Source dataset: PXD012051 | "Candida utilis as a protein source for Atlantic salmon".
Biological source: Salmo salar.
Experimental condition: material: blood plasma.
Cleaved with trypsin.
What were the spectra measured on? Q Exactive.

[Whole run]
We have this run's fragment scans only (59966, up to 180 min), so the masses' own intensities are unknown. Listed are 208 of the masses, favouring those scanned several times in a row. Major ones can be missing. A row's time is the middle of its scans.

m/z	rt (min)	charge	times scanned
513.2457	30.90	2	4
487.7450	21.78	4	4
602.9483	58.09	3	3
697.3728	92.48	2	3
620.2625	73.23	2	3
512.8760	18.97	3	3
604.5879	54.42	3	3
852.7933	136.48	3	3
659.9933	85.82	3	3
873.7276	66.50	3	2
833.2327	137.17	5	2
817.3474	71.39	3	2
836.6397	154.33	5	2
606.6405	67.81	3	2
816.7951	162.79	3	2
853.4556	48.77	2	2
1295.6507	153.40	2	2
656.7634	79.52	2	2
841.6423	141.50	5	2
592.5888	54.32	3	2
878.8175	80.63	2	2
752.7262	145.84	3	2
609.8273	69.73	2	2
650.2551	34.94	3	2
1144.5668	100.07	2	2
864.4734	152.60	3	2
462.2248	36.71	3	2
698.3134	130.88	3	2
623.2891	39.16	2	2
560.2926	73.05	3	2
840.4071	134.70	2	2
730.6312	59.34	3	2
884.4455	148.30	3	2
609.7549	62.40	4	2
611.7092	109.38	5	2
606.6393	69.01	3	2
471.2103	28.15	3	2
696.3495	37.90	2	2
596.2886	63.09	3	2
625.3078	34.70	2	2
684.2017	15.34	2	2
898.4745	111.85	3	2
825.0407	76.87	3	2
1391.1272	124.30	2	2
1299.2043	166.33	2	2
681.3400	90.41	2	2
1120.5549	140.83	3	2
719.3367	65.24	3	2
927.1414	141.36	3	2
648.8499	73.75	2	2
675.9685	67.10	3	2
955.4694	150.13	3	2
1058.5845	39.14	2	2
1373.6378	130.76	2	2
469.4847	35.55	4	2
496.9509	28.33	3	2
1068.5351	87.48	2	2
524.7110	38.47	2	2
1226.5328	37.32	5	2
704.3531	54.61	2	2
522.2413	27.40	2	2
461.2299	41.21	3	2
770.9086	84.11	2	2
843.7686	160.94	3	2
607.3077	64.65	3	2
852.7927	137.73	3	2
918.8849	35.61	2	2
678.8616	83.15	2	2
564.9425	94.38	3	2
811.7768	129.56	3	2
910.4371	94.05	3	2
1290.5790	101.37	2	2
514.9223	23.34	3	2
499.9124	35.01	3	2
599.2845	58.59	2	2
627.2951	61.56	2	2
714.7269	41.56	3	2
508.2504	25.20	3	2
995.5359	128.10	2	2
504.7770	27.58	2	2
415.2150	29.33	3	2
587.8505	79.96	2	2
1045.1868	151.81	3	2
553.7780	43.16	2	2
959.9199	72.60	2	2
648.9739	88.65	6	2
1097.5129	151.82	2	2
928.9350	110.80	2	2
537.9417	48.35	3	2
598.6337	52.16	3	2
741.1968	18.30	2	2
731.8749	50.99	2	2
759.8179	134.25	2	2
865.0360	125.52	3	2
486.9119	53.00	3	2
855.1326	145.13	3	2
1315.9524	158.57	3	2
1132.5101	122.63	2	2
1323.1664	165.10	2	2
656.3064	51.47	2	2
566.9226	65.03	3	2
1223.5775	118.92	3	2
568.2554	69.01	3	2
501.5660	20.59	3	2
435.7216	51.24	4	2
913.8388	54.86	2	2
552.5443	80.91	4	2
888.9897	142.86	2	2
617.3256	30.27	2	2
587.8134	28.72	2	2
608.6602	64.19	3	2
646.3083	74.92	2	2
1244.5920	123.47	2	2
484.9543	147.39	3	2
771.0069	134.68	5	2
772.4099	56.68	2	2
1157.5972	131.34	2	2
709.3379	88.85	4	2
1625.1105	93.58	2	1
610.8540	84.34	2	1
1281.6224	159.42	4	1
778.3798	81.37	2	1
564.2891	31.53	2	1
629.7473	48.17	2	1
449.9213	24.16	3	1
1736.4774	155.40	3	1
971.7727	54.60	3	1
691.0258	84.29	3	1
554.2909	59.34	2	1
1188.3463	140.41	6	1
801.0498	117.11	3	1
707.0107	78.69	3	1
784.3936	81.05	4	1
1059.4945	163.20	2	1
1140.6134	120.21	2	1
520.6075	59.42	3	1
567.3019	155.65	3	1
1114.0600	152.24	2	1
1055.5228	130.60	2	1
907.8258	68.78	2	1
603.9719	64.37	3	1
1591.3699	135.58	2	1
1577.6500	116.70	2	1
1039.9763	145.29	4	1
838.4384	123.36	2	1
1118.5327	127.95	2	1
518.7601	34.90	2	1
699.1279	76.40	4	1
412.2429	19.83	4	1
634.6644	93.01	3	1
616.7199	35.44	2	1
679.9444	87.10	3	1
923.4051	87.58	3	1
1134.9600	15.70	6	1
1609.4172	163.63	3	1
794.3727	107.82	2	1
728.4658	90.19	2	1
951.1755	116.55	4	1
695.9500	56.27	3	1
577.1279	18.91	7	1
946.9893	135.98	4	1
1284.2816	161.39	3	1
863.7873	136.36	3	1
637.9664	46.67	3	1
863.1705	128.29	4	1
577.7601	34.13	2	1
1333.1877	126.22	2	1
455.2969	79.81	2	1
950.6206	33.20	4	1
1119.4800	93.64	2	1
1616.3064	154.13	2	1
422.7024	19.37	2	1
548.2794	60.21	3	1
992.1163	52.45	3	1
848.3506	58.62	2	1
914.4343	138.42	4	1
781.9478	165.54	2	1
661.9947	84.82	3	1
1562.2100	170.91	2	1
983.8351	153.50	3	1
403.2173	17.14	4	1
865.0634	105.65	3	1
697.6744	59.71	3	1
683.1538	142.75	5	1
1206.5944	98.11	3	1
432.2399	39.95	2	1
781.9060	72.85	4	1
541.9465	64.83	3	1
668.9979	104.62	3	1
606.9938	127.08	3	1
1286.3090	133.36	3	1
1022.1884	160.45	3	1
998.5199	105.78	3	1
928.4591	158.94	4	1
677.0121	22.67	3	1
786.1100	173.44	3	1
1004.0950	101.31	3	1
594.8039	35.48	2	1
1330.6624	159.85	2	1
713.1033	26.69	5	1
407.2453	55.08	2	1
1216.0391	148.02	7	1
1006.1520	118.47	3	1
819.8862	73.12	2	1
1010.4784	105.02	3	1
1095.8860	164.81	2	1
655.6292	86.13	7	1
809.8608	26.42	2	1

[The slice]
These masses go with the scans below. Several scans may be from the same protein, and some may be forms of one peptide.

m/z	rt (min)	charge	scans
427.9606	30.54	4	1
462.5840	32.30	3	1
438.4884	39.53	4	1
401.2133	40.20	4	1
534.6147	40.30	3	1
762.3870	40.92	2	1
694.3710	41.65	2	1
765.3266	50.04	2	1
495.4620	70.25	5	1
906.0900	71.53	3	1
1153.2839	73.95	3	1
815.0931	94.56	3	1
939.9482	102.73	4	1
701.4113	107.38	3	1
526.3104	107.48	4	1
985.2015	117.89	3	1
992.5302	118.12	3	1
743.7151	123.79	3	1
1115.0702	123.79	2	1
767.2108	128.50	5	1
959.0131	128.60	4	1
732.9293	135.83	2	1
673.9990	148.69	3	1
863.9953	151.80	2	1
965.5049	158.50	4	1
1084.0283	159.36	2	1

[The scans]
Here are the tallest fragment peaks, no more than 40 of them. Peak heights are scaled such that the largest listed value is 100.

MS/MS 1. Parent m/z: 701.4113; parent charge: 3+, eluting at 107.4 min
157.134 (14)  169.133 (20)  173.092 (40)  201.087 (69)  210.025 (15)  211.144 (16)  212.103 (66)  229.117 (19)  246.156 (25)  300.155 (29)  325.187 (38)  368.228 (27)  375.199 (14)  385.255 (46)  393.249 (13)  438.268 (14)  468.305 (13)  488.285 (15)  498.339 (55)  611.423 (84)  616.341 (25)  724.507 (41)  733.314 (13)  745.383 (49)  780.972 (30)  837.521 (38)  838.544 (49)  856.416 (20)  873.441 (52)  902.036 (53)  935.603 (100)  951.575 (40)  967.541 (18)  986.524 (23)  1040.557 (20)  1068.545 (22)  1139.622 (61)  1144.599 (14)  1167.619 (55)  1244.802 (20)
Sequence: AEVELC(cam)RPLVPNIIIPIR
How sure: 99%
Protein: Alpha-2-macroglobulin (LOC106580921, A0A1S3NRT6)
Fragment matches: 385.26 is y3 | 498.34 is y4 | 611.42 is y5 | 724.51 is y6 | 838.54 is y7 | 935.60 is y8 | 468.31 is y8++ | 1244.80 is y11 | 780.97 is y13++ | 837.52 is y14++ | 902.04 is y15++ | 951.58 is y16++ | 201.09 is b2 | 300.16 is b3 | 1068.55 is b9 | 1167.62 is b10 | 368.23 is y3-NH3 | 173.09 is a2 | 1040.56 is a9 | 1139.62 is a10 | 211.14 is int. PL | 212.10 is int. PN | 229.12 is int. EV | 325.19 is int. PNI | 438.27 is int. PNII

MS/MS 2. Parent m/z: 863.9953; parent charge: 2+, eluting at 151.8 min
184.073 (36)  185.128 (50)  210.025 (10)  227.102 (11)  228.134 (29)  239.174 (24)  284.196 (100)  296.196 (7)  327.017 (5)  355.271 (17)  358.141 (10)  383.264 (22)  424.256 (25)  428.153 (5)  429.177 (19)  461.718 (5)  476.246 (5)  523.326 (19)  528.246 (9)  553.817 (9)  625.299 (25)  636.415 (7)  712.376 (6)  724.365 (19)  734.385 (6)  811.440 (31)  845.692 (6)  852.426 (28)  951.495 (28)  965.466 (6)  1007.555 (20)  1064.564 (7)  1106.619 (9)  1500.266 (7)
Sequence: LAVVPEMAPVVQVLVY
How sure: 85%
Protein: Alpha-2-macroglobulin (LOC106580921, A0A1S3NRT6)
Fragment matches: 185.13 is b2 | 284.20 is b3 | 383.26 is b4 | 811.44 is b8 | 1007.56 is b10 | 1106.62 is b11 | 355.27 is a4 | 296.20 is int. VVP | 358.14 is int. PEM | 424.26 is int. PVVQ | 429.18 is int. PEMA | 625.30 is int. PEMAPV

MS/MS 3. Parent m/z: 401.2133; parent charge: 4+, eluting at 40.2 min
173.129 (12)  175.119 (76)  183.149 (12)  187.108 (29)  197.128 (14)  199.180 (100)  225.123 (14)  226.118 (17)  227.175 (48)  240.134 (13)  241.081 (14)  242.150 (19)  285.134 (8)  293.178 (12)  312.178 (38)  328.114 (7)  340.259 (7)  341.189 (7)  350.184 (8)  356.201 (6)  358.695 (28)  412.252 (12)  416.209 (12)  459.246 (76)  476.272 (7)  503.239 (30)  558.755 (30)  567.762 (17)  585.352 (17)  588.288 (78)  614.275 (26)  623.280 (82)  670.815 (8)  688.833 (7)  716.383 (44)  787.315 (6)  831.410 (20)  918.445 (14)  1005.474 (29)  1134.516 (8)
Sequence: ILLQESSDKEFHR
How sure: 99%
Protein: Alpha-2-macroglobulin (LOC106580921, A0A1S3NRT6)
Fragment matches: 175.12 is y1 | 312.18 is y2 | 459.25 is y3 | 588.29 is y4 | 716.38 is y5 | 358.70 is y5++ | 831.41 is y6 | 416.21 is y6++ | 918.45 is y7 | 1005.47 is y8 | 503.24 is y8++ | 1134.52 is y9 | 567.76 is y9++ | 227.18 is b2 | 340.26 is b3 | 350.18 is y5-NH3++ | 558.76 is y9-H2O++ | 623.28 is y10-NH3++ | 199.18 is a2 | 242.15 is int. LQ | 285.13 is int. FH

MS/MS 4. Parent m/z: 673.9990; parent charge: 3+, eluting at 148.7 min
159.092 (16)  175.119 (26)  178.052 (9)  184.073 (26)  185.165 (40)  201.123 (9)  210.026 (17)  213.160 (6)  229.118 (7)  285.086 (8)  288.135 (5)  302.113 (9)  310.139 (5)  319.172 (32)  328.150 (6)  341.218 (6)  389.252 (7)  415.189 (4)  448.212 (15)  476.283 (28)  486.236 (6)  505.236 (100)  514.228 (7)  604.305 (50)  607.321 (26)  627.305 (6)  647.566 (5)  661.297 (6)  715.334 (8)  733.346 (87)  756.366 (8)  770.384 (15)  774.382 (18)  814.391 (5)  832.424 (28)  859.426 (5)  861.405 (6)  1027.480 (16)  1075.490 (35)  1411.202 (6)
Sequence: FPETWIWDLVEVGESGR
How sure: 99%
Protein: Alpha-2-macroglobulin (LOC106580921, A0A1S3NRT6)
Fragment matches: 175.12 is y1 | 319.17 is y3 | 448.21 is y4 | 505.24 is y5 | 604.31 is y6 | 733.35 is y7 | 832.42 is y8 | 661.30 is b5 | 774.38 is b6 | 1075.49 is b8 | 715.33 is y7-H2O | 756.37 is b6-H2O | 185.17 is int. LV-CO | 201.12 is int. DL-CO | 213.16 is int. LV | 229.12 is int. DL | 288.14 is int. TW | 302.11 is int. WD | 310.14 is int. PET-H2O | 328.15 is int. PET | 514.23 is int. PETW | 159.09 is immonium W

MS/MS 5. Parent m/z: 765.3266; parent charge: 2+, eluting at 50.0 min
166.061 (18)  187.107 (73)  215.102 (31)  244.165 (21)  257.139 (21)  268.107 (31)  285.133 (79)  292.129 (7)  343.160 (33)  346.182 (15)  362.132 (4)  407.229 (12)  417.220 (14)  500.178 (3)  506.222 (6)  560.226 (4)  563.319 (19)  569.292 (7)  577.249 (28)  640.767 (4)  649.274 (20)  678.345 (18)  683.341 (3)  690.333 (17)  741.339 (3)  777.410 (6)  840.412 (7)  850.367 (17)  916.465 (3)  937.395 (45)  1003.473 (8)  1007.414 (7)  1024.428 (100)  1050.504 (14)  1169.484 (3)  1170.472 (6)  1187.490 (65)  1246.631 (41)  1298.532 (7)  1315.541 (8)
Sequence: DVQYSSC(cam)LC(cam)ANGR
How sure: 99%
Protein: Alpha-2-macroglobulin (LOC106580921, A0A1S3NRT6)
Fragment matches: 346.18 is y3 | 417.22 is y4 | 577.25 is y5 | 690.33 is y6 | 850.37 is y7 | 937.40 is y8 | 1024.43 is y9 | 1187.49 is y10 | 1315.54 is y11 | 215.10 is b2 | 343.16 is b3 | 506.22 is b4 | 560.23 is y5-NH3 | 1169.48 is y10-H2O | 1170.47 is y10-NH3 | 649.27 is y11-H2O++ | 187.11 is a2 | 292.13 is int. QY

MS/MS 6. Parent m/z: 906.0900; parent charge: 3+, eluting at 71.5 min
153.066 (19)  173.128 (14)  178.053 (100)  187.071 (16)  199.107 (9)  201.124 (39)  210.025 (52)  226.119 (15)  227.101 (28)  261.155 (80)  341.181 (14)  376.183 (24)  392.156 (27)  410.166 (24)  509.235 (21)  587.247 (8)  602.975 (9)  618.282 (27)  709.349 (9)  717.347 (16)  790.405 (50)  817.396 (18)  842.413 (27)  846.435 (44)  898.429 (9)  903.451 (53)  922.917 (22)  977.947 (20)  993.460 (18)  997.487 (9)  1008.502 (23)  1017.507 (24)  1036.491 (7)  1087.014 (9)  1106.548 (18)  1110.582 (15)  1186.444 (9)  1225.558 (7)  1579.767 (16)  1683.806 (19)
Sequence: EGASTVTVQC(cam)PSGAQHLFEVNQN(deam)NK
How sure: 85%
Other possibilities: EGASTVTVQC(cam)PSGAQHLFEVNQNN(deam)K, probability 5%
Protein: Alpha-2-macroglobulin (LOC106580921, A0A1S3NRT6)
Fragment matches, assuming the first: 261.16 is y2 | 376.18 is y3 | 618.28 is y5 | 717.35 is y6 | 993.46 is y8 | 1106.55 is y9 | 1683.81 is y15 | 842.41 is y15++ | 187.07 is b2 | 977.95 is y17-NH3++

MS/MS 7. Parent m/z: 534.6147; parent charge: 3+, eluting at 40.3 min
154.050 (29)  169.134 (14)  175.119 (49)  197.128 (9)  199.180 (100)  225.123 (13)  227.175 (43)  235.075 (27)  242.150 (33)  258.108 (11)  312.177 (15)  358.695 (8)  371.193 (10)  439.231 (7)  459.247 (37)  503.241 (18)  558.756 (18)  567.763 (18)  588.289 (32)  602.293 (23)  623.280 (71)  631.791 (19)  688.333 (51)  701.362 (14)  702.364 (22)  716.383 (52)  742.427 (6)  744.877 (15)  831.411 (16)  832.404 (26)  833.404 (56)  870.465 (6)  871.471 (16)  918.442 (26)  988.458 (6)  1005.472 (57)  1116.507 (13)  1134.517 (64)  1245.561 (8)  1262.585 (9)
The same neutral mass as scan 3, in a different charge state and at about the same time. Recurring here: that scan's y5, y5++, y6, y7, y8, y8++, y9 and y9++.
Sequence: ILLQESSDKEFHR
How sure: 99%
Protein: Alpha-2-macroglobulin (LOC106580921, A0A1S3NRT6)
Fragment matches: 175.12 is y1 | 312.18 is y2 | 459.25 is y3 | 588.29 is y4 | 716.38 is y5 | 358.70 is y5++ | 831.41 is y6 | 918.44 is y7 | 1005.47 is y8 | 503.24 is y8++ | 1134.52 is y9 | 567.76 is y9++ | 1262.59 is y10 | 631.79 is y10++ | 688.33 is y11++ | 744.88 is y12++ | 227.18 is b2 | 1116.51 is y9-H2O | 558.76 is y9-H2O++ | 623.28 is y10-NH3++ | 199.18 is a2 | 242.15 is int. LQ | 258.11 is int. QE | 371.19 is int. LQE
Another precursor seems to contribute: SM(ox)MVYYTR/2 at m/z 533.74, with 235.08 is b2 | 439.23 is y3 | 602.29 is y4 | 701.36 is y5 | 832.40 is y6

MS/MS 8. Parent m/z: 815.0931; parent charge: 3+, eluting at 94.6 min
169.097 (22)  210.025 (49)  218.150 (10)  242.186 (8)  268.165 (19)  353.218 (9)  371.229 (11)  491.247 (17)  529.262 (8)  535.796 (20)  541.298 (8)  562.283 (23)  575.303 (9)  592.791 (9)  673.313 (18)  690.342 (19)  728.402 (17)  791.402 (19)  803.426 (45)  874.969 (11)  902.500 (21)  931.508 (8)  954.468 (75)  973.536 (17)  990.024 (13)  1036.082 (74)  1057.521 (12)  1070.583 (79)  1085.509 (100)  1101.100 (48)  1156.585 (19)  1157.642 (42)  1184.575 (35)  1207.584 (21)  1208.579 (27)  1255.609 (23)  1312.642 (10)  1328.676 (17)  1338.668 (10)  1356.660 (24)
Sequence: QETPRPVYMVATPAVIQAGSEAK
How sure: 90%
Protein: Alpha-2-macroglobulin (LOC106580921, A0A1S3NRT6)
Fragment matches: 218.15 is y2 | 491.25 is y5 | 562.28 is y6 | 690.34 is y7 | 803.43 is y8 | 902.50 is y9 | 973.54 is y10 | 1070.58 is y11 | 535.80 is y11++ | 673.31 is y7-NH3 | 791.40 is b7-NH3 | 954.47 is b8-NH3 | 1085.51 is b9-NH3 | 1184.58 is b10-NH3 | 592.79 is b10-NH3++ | 1255.61 is b11-NH3 | 1356.66 is b12-NH3 | 169.10 is int. PA | 268.17 is int. PAV

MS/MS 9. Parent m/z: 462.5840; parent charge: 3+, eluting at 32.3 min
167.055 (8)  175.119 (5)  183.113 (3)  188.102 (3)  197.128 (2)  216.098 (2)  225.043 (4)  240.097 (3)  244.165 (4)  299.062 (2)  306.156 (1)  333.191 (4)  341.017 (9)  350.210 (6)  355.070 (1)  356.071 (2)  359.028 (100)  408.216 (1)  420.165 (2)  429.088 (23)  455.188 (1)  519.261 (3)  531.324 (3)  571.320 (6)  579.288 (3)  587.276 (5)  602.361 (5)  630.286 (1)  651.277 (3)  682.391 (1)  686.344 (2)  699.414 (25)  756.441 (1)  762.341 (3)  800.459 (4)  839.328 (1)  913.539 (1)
Sequence: NTEQLTPAIRDK
How sure: 99%
Protein: Alpha-2-macroglobulin (LOC106580921, A0A1S3NRT6)
Fragment matches: 531.32 is y4 | 602.36 is y5 | 699.41 is y6 | 350.21 is y6++ | 800.46 is y7 | 913.54 is y8 | 216.10 is b2 | 682.39 is y6-NH3 | 455.19 is b4-H2O | 188.10 is a2

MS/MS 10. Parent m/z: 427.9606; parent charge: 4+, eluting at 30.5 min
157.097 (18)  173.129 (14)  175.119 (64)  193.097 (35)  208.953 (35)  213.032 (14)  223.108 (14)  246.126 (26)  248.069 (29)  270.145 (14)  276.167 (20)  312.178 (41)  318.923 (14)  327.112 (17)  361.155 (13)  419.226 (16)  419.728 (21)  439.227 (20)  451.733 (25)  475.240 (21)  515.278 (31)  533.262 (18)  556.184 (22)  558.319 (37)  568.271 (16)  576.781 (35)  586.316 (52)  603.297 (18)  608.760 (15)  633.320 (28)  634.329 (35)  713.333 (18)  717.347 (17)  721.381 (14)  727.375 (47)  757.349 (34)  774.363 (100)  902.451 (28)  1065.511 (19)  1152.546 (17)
Sequence: VPSC(cam)LSYKGNQYHR
How sure: 99%
Protein: Alpha-2-macroglobulin (LOC106580921, A0A1S3NRT6)
Fragment matches: 175.12 is y1 | 312.18 is y2 | 475.24 is y3 | 603.30 is y4 | 717.35 is y5 | 774.36 is y6 | 902.45 is y7 | 451.73 is y7++ | 1065.51 is y8 | 533.26 is y8++ | 1152.55 is y9 | 576.78 is y9++ | 633.32 is y10++ | 713.33 is y11++ | 757.35 is y6-NH3 | 568.27 is y9-NH3++ | 248.07 is int. SC(cam) | 361.16 is int. SC(cam)L

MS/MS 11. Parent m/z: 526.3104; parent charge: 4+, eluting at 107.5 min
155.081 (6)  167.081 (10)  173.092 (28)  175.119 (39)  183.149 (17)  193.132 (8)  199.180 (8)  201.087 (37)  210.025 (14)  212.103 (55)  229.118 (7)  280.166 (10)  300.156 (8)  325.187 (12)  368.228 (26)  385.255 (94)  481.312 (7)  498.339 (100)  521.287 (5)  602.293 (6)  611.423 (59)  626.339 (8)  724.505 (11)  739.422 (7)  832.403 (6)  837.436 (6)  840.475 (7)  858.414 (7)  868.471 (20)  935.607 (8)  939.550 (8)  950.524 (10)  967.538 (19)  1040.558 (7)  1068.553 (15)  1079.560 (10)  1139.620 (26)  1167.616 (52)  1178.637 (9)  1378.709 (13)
Same neutral mass as scan 1, at another charge and at about the same time. Shared peaks include that scan's b3, b9, b10, y3, y4, y5, y6 and y8.
Sequence: AEVELC(cam)RPLVPNIIIPIR
How sure: 99%
Protein: Alpha-2-macroglobulin (LOC106580921, A0A1S3NRT6)
Fragment matches: 175.12 is y1 | 385.26 is y3 | 193.13 is y3++ | 498.34 is y4 | 611.42 is y5 | 724.51 is y6 | 935.61 is y8 | 201.09 is b2 | 300.16 is b3 | 858.41 is b7 | 1068.55 is b9 | 1167.62 is b10 | 1378.71 is b12 | 368.23 is y3-NH3 | 481.31 is y4-NH3 | 173.09 is a2 | 1040.56 is a9 | 1139.62 is a10 | 212.10 is int. PN | 229.12 is int. EV | 325.19 is int. PNI

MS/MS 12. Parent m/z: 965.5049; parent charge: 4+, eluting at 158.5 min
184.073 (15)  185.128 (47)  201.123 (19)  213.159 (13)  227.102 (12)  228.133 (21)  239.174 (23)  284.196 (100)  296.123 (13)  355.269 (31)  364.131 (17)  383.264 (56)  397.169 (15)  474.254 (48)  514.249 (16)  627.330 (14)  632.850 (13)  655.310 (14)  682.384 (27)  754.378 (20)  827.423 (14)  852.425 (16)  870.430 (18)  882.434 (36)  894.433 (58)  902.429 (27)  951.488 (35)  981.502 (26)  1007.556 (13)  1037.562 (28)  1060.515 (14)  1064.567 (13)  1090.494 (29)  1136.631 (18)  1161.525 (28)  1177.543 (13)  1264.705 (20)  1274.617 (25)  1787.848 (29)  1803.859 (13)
Against scan 2, the neutral mass is about 2132.01 Da heavier. The peaks in common include scan 2's b2, b3 and b4.
Sequence: LAVVPEM(ox)APVVQVLVYSM(ox)LPSETVIAHSMNFPTEK
How sure: 90%
Protein: Alpha-2-macroglobulin (LOC106580921, A0A1S3NRT6)
Fragment matches: 474.25 is y4 | 1090.49 is y9 | 1161.53 is y10 | 1274.62 is y11 | 1787.85 is y16 | 894.43 is y16++ | 870.43 is y23+++ | 185.13 is b2 | 284.20 is b3 | 383.26 is b4 | 827.42 is b8 | 355.27 is a4 | 201.12 is int. TV | 213.16 is int. VL | 227.10 is int. PE | 228.13 is int. VQ | 514.25 is int. PSETV | 627.33 is int. PSETVI

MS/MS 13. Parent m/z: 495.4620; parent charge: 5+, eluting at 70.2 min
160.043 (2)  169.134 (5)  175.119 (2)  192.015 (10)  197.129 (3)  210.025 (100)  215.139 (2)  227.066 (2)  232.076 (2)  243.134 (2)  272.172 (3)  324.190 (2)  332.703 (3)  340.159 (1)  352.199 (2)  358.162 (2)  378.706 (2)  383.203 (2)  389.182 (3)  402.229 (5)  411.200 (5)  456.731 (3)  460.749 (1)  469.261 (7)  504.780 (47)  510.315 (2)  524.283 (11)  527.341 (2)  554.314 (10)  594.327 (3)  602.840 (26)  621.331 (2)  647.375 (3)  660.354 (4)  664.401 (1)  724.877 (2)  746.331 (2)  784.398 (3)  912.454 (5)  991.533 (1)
Sequence: ATTHIPYQLEDPVAC(cam)LHVRPR
How sure: 99%
Protein: Alpha-2-macroglobulin (LOC106580921, A0A1S3NRT6)
Fragment matches: 175.12 is y1 | 272.17 is y2 | 527.34 is y4 | 664.40 is y5 | 332.70 is y5++ | 469.26 is y7++ | 504.78 is y8++ | 554.31 is y9++ | 602.84 is y10++ | 402.23 is y10+++ | 660.35 is y11++ | 724.88 is y12++ | 411.20 is b4 | 524.28 is b5 | 621.33 is b6 | 784.40 is b7 | 912.45 is b8 | 456.73 is b8++ | 510.32 is y4-NH3 | 647.38 is y5-NH3 | 324.19 is y5-NH3++ | 460.75 is y7-NH3++ | 991.53 is y8-NH3 | 594.33 is y10-NH3++ | 383.20 is a4 | 169.13 is int. PV-CO | 197.13 is int. PV | 215.14 is int. LE-CO | 232.08 is int. AC(cam) | 243.13 is int. LE | 340.16 is int. TTH | 352.20 is int. THI | 358.16 is int. LED | 389.18 is int. PYQ | 746.33 is int. PYQLED

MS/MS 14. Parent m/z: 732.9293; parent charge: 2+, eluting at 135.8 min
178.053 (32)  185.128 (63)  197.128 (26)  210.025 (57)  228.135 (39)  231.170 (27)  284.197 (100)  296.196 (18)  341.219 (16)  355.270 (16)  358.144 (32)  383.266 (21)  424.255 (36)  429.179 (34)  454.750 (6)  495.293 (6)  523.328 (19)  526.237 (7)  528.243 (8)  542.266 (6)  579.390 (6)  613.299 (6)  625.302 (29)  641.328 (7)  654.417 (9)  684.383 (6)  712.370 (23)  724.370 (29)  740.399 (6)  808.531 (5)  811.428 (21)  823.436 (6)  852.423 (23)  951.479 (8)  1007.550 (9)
Relative to scan 2, this peptide measures about 262.13 Da lighter. Recurring here: that scan's b2, b3, b4, b8 and b10.
Sequence: LAVVPEMAPVVQVL
How sure: 99%
Protein: Alpha-2-macroglobulin (LOC106580921, A0A1S3NRT6)
Fragment matches: 231.17 is y2 | 654.42 is y6 | 185.13 is b2 | 284.20 is b3 | 383.27 is b4 | 740.40 is b7 | 811.43 is b8 | 1007.55 is b10 | 341.22 is y3-H2O | 355.27 is a4 | 296.20 is int. VVP | 358.14 is int. PEM | 424.26 is int. PVVQ | 429.18 is int. PEMA | 625.30 is int. PEMAPV

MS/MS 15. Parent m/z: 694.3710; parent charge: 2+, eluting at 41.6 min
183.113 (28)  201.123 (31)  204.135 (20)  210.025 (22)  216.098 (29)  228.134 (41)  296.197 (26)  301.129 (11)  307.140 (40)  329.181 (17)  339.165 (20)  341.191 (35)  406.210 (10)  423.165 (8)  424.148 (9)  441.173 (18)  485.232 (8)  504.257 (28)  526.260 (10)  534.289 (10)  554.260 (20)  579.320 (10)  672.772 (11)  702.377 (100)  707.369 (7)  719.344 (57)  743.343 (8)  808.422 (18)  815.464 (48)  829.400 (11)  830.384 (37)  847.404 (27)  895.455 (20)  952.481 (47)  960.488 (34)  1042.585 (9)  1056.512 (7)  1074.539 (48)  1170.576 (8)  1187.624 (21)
Sequence: VTLNLQSQYHGK
How sure: 99%
Protein: Alpha-2-macroglobulin (LOC106580921, A0A1S3NRT6)
Fragment matches: 204.14 is y2 | 341.19 is y3 | 504.26 is y4 | 719.34 is y6 | 847.40 is y7 | 960.49 is y8 | 1074.54 is y9 | 1187.62 is y10 | 201.12 is b2 | 829.40 is y7-H2O | 830.38 is y7-NH3 | 1056.51 is y9-H2O | 1170.58 is y10-NH3 | 183.11 is b2-H2O | 296.20 is b3-H2O | 216.10 is int. QS | 228.13 is int. LN | 301.13 is int. YH | 329.18 is int. TLN

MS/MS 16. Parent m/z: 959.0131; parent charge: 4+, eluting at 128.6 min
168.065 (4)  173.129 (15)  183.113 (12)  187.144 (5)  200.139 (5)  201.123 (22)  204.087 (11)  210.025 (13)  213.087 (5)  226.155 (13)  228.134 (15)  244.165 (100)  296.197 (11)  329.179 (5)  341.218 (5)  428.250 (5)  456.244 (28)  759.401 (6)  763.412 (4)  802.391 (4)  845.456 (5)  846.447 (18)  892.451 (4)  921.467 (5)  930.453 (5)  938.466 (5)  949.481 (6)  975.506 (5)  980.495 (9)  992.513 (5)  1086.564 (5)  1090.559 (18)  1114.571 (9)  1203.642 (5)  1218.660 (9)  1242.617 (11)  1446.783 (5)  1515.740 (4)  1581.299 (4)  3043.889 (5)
Sequence: VTLNLQSQYHGKELTTNMIIVDLKMLSGFVPDPK with an M+3 precursor
How sure: 90%
Protein: Alpha-2-macroglobulin (LOC106580921, A0A1S3NRT6)
Fragment matches: 244.17 is y2 | 456.24 is y4 | 759.40 is y7 | 846.45 is y8 | 1090.56 is y10 | 1218.66 is y11 | 1446.78 is y13 | 1581.30 is y28++ | 201.12 is b2 | 428.25 is b4 | 1086.56 is b19++ | 226.16 is y2-H2O | 183.11 is b2-H2O | 296.20 is b3-H2O | 173.13 is a2 | 200.14 is int. LN-CO | 213.09 is int. PD | 228.13 is int. LN | 329.18 is int. TLN | 341.22 is int. LNL

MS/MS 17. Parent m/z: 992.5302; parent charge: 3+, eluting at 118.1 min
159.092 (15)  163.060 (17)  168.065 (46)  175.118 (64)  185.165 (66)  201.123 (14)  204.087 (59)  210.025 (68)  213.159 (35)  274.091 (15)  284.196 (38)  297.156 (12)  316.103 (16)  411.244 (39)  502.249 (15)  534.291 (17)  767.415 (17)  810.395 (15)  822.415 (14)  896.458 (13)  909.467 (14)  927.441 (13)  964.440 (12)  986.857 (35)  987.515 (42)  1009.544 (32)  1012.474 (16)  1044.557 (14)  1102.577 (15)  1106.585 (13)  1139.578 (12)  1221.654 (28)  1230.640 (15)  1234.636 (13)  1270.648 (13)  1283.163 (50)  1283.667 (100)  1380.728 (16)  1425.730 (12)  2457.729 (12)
Sequence: VIALDTSFRPVNQLYNIIELQDVHR + a sodium ion in place of a proton (+21.982 Da) (site open)
How sure: 40%
Protein: Alpha-2-macroglobulin (LOC106580921, A0A1S3NRT6), if the peptide is right
Fragment matches: 175.12 is y1 | 411.24 is y3 | 767.42 is y6 | 896.46 is y7 | 1009.54 is y8 | 213.16 is b2 | 284.20 is b3 | 534.29 is b5 | 1221.65 is b11 | 1283.16 is b22++ | 185.17 is a2 | 986.86 is precursor-NH3+++ | 1283.67 is b22++ 13C

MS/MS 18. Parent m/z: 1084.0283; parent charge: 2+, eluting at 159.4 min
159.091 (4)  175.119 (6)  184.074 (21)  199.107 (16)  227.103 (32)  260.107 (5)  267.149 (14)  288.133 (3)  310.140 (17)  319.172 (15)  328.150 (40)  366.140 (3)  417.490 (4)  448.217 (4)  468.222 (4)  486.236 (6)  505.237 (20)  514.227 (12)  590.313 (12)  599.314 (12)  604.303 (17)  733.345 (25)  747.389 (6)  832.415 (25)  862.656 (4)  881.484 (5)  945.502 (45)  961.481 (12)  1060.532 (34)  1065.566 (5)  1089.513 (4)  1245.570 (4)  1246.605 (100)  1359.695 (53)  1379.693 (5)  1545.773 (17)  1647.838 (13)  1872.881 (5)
Compared with scan 4, the neutral mass is about 147.07 Da heavier. The peaks in common include that scan's y1, y3, y4, y5, y6, y7 and y8.
Sequence: FFPETWIWDLVEVGESGR
How sure: 99%
Protein: Alpha-2-macroglobulin (LOC106580921, A0A1S3NRT6)
Fragment matches: 175.12 is y1 | 319.17 is y3 | 448.22 is y4 | 505.24 is y5 | 604.30 is y6 | 733.35 is y7 | 832.42 is y8 | 945.50 is y9 | 1060.53 is y10 | 1246.61 is y11 | 1359.70 is y12 | 1545.77 is y13 | 1089.51 is b8-H2O | 267.15 is a2 | 199.11 is int. PE-CO | 227.10 is int. PE | 288.13 is int. TW | 310.14 is int. PET-H2O | 328.15 is int. PET | 514.23 is int. PETW | 159.09 is immonium W

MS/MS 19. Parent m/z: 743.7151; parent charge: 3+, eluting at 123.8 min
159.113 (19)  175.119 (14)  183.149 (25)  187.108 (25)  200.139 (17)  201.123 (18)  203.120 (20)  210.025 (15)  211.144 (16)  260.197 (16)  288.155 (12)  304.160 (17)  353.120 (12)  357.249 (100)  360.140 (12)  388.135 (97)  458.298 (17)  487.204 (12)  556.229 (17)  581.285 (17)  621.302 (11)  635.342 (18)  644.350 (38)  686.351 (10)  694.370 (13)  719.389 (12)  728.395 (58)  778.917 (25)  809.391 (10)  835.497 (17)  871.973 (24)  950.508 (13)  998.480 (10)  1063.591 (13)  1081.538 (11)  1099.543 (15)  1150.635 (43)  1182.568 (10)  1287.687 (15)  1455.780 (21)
Sequence: C(pyrocam)IMVSVTPAHSLDYTLTPLK
How sure: 70%
Protein: Alpha-2-macroglobulin (LOC106580921, A0A1S3NRT6), if the peptide is right
Fragment matches: 260.20 is y2 | 357.25 is y3 | 458.30 is y4 | 835.50 is y7 | 950.51 is y8 | 1063.59 is y9 | 1150.64 is y10 | 1287.69 is y11 | 644.35 is y11++ | 1455.78 is y13 | 728.40 is y13++ | 778.92 is y14++ | 871.97 is y16++ | 388.14 is b3 | 487.20 is b4 | 635.34 is y11-H2O++ | 719.39 is y13-H2O++ | 556.23 is b5-H2O | 360.14 is a3 | 159.11 is int. VS-CO | 183.15 is int. PL-CO | 187.11 is int. VS | 201.12 is int. VT | 211.14 is int. PL | 288.16 is int. SVT | 621.30 is int. PAHSLD

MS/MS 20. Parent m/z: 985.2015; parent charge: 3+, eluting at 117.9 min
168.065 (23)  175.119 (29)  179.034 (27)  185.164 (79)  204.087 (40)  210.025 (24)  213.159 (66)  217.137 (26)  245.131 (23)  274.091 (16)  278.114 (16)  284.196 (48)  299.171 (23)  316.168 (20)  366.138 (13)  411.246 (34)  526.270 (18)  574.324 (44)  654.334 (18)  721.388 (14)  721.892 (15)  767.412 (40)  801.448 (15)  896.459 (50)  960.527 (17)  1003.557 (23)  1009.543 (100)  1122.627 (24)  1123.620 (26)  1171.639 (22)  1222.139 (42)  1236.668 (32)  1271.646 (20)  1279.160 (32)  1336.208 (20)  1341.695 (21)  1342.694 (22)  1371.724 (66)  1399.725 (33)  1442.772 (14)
Sequence: VIALDTSFRPVNQLYNIIELQDVHR
How sure: 99%
Protein: Alpha-2-macroglobulin (LOC106580921, A0A1S3NRT6)
Fragment matches: 175.12 is y1 | 411.25 is y3 | 526.27 is y4 | 654.33 is y5 | 767.41 is y6 | 896.46 is y7 | 1009.54 is y8 | 1122.63 is y9 | 1236.67 is y10 | 1399.73 is y11 | 1279.16 is y21++ | 213.16 is b2 | 284.20 is b3 | 1003.56 is b9 | 721.39 is b13++ | 185.16 is a2 | 278.11 is int. YN | 721.89 is b13++ 13C

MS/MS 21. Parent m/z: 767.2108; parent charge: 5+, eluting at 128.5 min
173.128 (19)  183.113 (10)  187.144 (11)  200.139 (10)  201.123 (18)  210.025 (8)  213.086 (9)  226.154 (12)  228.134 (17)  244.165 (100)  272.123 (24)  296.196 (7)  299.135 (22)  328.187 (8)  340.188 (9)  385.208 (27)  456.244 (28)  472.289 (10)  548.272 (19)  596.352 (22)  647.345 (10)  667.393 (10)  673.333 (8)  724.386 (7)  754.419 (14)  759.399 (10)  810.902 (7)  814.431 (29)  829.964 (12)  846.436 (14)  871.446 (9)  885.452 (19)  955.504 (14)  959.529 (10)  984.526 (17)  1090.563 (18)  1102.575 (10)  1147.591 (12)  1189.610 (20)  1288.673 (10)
Sequence: VTLNLQSQYHGKELTTNMIIVDLKMLSGFVPDPK with an M+2 precursor
How sure: 70%
Other possibilities: VTLN(deam)LQSQYHGKELTTNMIIVDLKMLSGFVPDPK with an M+1 precursor, probability 10%; VTLNLQSQYHGKELTTN(deam)MIIVDLKMLSGFVPDPK with an M+1 precursor, probability 5%
Protein: Alpha-2-macroglobulin (LOC106580921, A0A1S3NRT6)
Fragment matches, assuming the first: 244.17 is y2 | 456.24 is y4 | 759.40 is y7 | 846.44 is y8 | 959.53 is y9 | 1090.56 is y10 | 829.96 is y15++ | 201.12 is b2 | 226.15 is y2-H2O | 183.11 is b2-H2O | 296.20 is b3-H2O | 955.50 is b17-H2O++ | 173.13 is a2 | 200.14 is int. LN-CO | 213.09 is int. PD | 228.13 is int. LN | 328.19 is int. IVD

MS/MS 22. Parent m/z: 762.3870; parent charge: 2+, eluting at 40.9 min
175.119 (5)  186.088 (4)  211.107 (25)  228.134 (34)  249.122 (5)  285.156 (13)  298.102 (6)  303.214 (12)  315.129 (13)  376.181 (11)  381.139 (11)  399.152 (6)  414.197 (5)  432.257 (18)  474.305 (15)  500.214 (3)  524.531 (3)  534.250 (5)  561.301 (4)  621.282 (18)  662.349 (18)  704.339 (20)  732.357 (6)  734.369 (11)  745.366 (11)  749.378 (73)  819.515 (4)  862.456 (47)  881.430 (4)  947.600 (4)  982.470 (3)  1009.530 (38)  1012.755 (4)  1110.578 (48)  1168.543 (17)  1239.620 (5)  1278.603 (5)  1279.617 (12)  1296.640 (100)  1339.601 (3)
Sequence: VQGETFLSTEERK
How sure: 99%
Protein: Alpha-2-macroglobulin (LOC106580921, A0A1S3NRT6)
Fragment matches: 303.21 is y2 | 432.26 is y3 | 561.30 is y4 | 662.35 is y5 | 749.38 is y6 | 862.46 is y7 | 1009.53 is y8 | 1110.58 is y9 | 1239.62 is y10 | 1296.64 is y11 | 228.13 is b2 | 285.16 is b3 | 414.20 is b4 | 732.36 is y6-NH3 | 1279.62 is y11-NH3 | 704.34 is y12-NH3++ | 211.11 is b2-NH3 | 186.09 is int. QG | 249.12 is int. TF | 315.13 is int. QGE

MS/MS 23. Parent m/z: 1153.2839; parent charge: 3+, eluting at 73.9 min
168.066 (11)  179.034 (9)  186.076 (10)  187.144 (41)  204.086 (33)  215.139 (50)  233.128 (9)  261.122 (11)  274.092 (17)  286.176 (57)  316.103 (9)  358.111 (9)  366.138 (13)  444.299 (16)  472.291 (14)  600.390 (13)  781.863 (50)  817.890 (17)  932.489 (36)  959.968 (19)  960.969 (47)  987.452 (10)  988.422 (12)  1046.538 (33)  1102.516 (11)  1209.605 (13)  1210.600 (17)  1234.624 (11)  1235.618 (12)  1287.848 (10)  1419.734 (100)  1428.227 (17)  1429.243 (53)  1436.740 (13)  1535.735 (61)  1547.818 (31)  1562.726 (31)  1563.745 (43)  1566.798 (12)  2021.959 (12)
Sequence: KVMIKPYKPMTFVQTDKPIYNPGQTVQFR with an M+3 precursor
How sure: 85%
Protein: Alpha-2-macroglobulin (LOC106580921, A0A1S3NRT6)
Fragment matches: 932.49 is y8 | 1046.54 is y9 | 1209.61 is y10 | 1419.73 is y12 | 1547.82 is y13 | 1428.23 is y24++ | 472.29 is b4 | 600.39 is b5 | 444.30 is a4 | 1210.60 is y10 13C

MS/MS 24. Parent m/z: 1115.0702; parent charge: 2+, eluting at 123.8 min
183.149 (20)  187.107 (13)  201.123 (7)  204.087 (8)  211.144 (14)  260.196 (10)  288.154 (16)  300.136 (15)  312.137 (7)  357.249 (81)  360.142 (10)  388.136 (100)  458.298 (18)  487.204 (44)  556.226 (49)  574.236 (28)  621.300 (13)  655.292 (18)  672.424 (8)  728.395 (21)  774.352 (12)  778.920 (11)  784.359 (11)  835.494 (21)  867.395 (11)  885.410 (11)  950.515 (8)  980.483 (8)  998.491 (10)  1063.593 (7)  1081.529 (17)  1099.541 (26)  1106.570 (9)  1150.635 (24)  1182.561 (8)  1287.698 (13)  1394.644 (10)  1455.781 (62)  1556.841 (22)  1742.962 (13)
Sequence: C(pyrocam)IMVSVTPAHSLDYTLTPLK
How sure: 70%
Protein: Alpha-2-macroglobulin (LOC106580921, A0A1S3NRT6), if the peptide is right
Fragment matches: 260.20 is y2 | 357.25 is y3 | 458.30 is y4 | 672.42 is y6 | 835.49 is y7 | 950.52 is y8 | 1150.64 is y10 | 1287.70 is y11 | 1455.78 is y13 | 728.40 is y13++ | 1556.84 is y14 | 778.92 is y14++ | 388.14 is b3 | 487.20 is b4 | 574.24 is b5 | 774.35 is b7 | 1394.64 is b13 | 556.23 is b5-H2O | 655.29 is b6-H2O | 360.14 is a3 | 183.15 is int. PL-CO | 187.11 is int. VS | 201.12 is int. VT | 211.14 is int. PL | 288.15 is int. SVT | 621.30 is int. PAHSLD

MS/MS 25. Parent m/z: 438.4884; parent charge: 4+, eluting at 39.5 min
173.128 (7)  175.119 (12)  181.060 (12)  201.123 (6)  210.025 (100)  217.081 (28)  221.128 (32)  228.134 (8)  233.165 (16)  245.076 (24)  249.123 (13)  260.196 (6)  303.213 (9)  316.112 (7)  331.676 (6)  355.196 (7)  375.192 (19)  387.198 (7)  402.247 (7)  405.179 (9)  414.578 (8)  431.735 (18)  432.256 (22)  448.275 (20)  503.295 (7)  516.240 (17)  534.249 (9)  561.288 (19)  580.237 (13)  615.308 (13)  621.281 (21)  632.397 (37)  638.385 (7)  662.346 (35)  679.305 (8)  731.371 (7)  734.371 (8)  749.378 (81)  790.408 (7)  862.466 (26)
Against scan 22, this peptide measures about 227.17 Da heavier. Recurring here: scan 22's y2, y3, y5, y6 and y7.
Sequence: VKVQGETFLSTEERK
How sure: 90%
Protein: Alpha-2-macroglobulin (LOC106580921, A0A1S3NRT6)
Fragment matches: 303.21 is y2 | 432.26 is y3 | 662.35 is y5 | 331.68 is y5++ | 749.38 is y6 | 375.19 is y6++ | 862.47 is y7 | 431.74 is y7++ | 731.37 is y6-H2O | 516.24 is int. TEER

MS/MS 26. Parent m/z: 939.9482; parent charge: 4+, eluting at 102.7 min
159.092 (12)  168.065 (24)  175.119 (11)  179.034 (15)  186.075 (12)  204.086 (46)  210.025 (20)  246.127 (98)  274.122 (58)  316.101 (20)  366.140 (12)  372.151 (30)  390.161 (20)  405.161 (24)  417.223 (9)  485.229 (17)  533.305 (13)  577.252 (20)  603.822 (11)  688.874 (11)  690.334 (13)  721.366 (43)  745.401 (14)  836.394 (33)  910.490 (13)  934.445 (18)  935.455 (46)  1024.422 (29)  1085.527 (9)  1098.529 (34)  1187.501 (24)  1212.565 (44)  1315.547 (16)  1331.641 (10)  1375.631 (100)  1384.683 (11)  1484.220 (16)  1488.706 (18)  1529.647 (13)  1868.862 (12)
Compared with scan 5, the neutral mass is about 2227.13 Da heavier. Recurring here: scan 5's y4, y5, y9, y10 and y11.
Sequence: C(cam)IMVSVTPAHSLDYTLTPLKDVQYSSC(cam)LC(cam)ANGR
How sure: 90%
Protein: Alpha-2-macroglobulin (LOC106580921, A0A1S3NRT6)
Fragment matches: 175.12 is y1 | 417.22 is y4 | 577.25 is y5 | 1024.42 is y9 | 1187.50 is y10 | 1315.55 is y11 | 1529.65 is y13 | 934.45 is y16++ | 274.12 is b2 | 405.16 is b3 | 690.33 is b6 | 246.13 is a2 | 935.46 is precursor-H2O++++
Another precursor seems to contribute: SSNTIYNYVDGMSSALR/2 at m/z 939.44, with 390.16 is b4 | 533.31 is y5 | 721.37 is y7 | 836.39 is y8 | 1098.53 is y10 | 1212.57 is y11 | 1375.63 is y12 | 1488.71 is y13

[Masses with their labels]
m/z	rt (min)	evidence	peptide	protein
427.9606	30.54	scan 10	VPSC(cam)LSYKGNQYHR	Alpha-2-macroglobulin (A0A1S3NRT6)
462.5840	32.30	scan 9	NTEQLTPAIRDK	Alpha-2-macroglobulin (A0A1S3NRT6)
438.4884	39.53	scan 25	VKVQGETFLSTEERK	Alpha-2-macroglobulin (A0A1S3NRT6)
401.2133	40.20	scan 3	ILLQESSDKEFHR	Alpha-2-macroglobulin (A0A1S3NRT6)
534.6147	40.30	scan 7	ILLQESSDKEFHR	Alpha-2-macroglobulin (A0A1S3NRT6)
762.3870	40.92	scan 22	VQGETFLSTEERK	Alpha-2-macroglobulin (A0A1S3NRT6)
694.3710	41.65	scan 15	VTLNLQSQYHGK	Alpha-2-macroglobulin (A0A1S3NRT6)
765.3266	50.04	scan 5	DVQYSSC(cam)LC(cam)ANGR	Alpha-2-macroglobulin (A0A1S3NRT6)
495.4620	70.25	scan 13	ATTHIPYQLEDPVAC(cam)LHVRPR	Alpha-2-macroglobulin (A0A1S3NRT6)
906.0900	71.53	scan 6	EGASTVTVQC(cam)PSGAQHLFEVNQN(deam)NK (site uncertain)	Alpha-2-macroglobulin (A0A1S3NRT6)
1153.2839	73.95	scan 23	KVMIKPYKPMTFVQTDKPIYNPGQTVQFR with an M+3 precursor	Alpha-2-macroglobulin (A0A1S3NRT6)
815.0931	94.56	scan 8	QETPRPVYMVATPAVIQAGSEAK	Alpha-2-macroglobulin (A0A1S3NRT6)
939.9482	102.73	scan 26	C(cam)IMVSVTPAHSLDYTLTPLKDVQYSSC(cam)LC(cam)ANGR	Alpha-2-macroglobulin (A0A1S3NRT6)
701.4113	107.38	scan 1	AEVELC(cam)RPLVPNIIIPIR	Alpha-2-macroglobulin (A0A1S3NRT6)
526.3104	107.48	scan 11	AEVELC(cam)RPLVPNIIIPIR	Alpha-2-macroglobulin (A0A1S3NRT6)
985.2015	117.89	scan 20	VIALDTSFRPVNQLYNIIELQDVHR	Alpha-2-macroglobulin (A0A1S3NRT6)
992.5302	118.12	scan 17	VIALDTSFRPVNQLYNIIELQDVHR with a sodium ion in place of a proton (+21.982 Da); the site is not settled (only a guess)	Alpha-2-macroglobulin (A0A1S3NRT6), if the peptide is right
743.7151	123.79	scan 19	C(pyrocam)IMVSVTPAHSLDYTLTPLK (uncertain)	Alpha-2-macroglobulin (A0A1S3NRT6), if the peptide is right
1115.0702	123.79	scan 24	C(pyrocam)IMVSVTPAHSLDYTLTPLK (uncertain)	Alpha-2-macroglobulin (A0A1S3NRT6), if the peptide is right
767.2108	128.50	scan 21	VTLNLQSQYHGKELTTNMIIVDLKMLSGFVPDPK with an M+2 precursor (uncertain)	Alpha-2-macroglobulin (A0A1S3NRT6)
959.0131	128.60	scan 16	VTLNLQSQYHGKELTTNMIIVDLKMLSGFVPDPK with an M+3 precursor	Alpha-2-macroglobulin (A0A1S3NRT6)
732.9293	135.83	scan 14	LAVVPEMAPVVQVL	Alpha-2-macroglobulin (A0A1S3NRT6)
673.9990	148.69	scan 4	FPETWIWDLVEVGESGR	Alpha-2-macroglobulin (A0A1S3NRT6)
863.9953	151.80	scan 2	LAVVPEMAPVVQVLVY	Alpha-2-macroglobulin (A0A1S3NRT6)
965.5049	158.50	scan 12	LAVVPEM(ox)APVVQVLVYSM(ox)LPSETVIAHSMNFPTEK	Alpha-2-macroglobulin (A0A1S3NRT6)
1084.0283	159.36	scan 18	FFPETWIWDLVEVGESGR	Alpha-2-macroglobulin (A0A1S3NRT6)

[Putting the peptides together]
- Scans 1, 2, 3, 4, 5, 6, 7, 8, 9, 10, 11, 12, 13, 14, 15, 16, 18, 20, 21, 22, 23, 25 and 26: 20 peptides of Alpha-2-macroglobulin (LOC106580921, A0A1S3NRT6). These scans cover residues 24-46, 72-84, 103-170, 261-278, 544-578, 642-662, 697-710, 750-767, 836-868, 1007-1018, 1266-1290 and 1353-1386 of its 1461 residues. Scans 17, 19 and 24 may belong here too.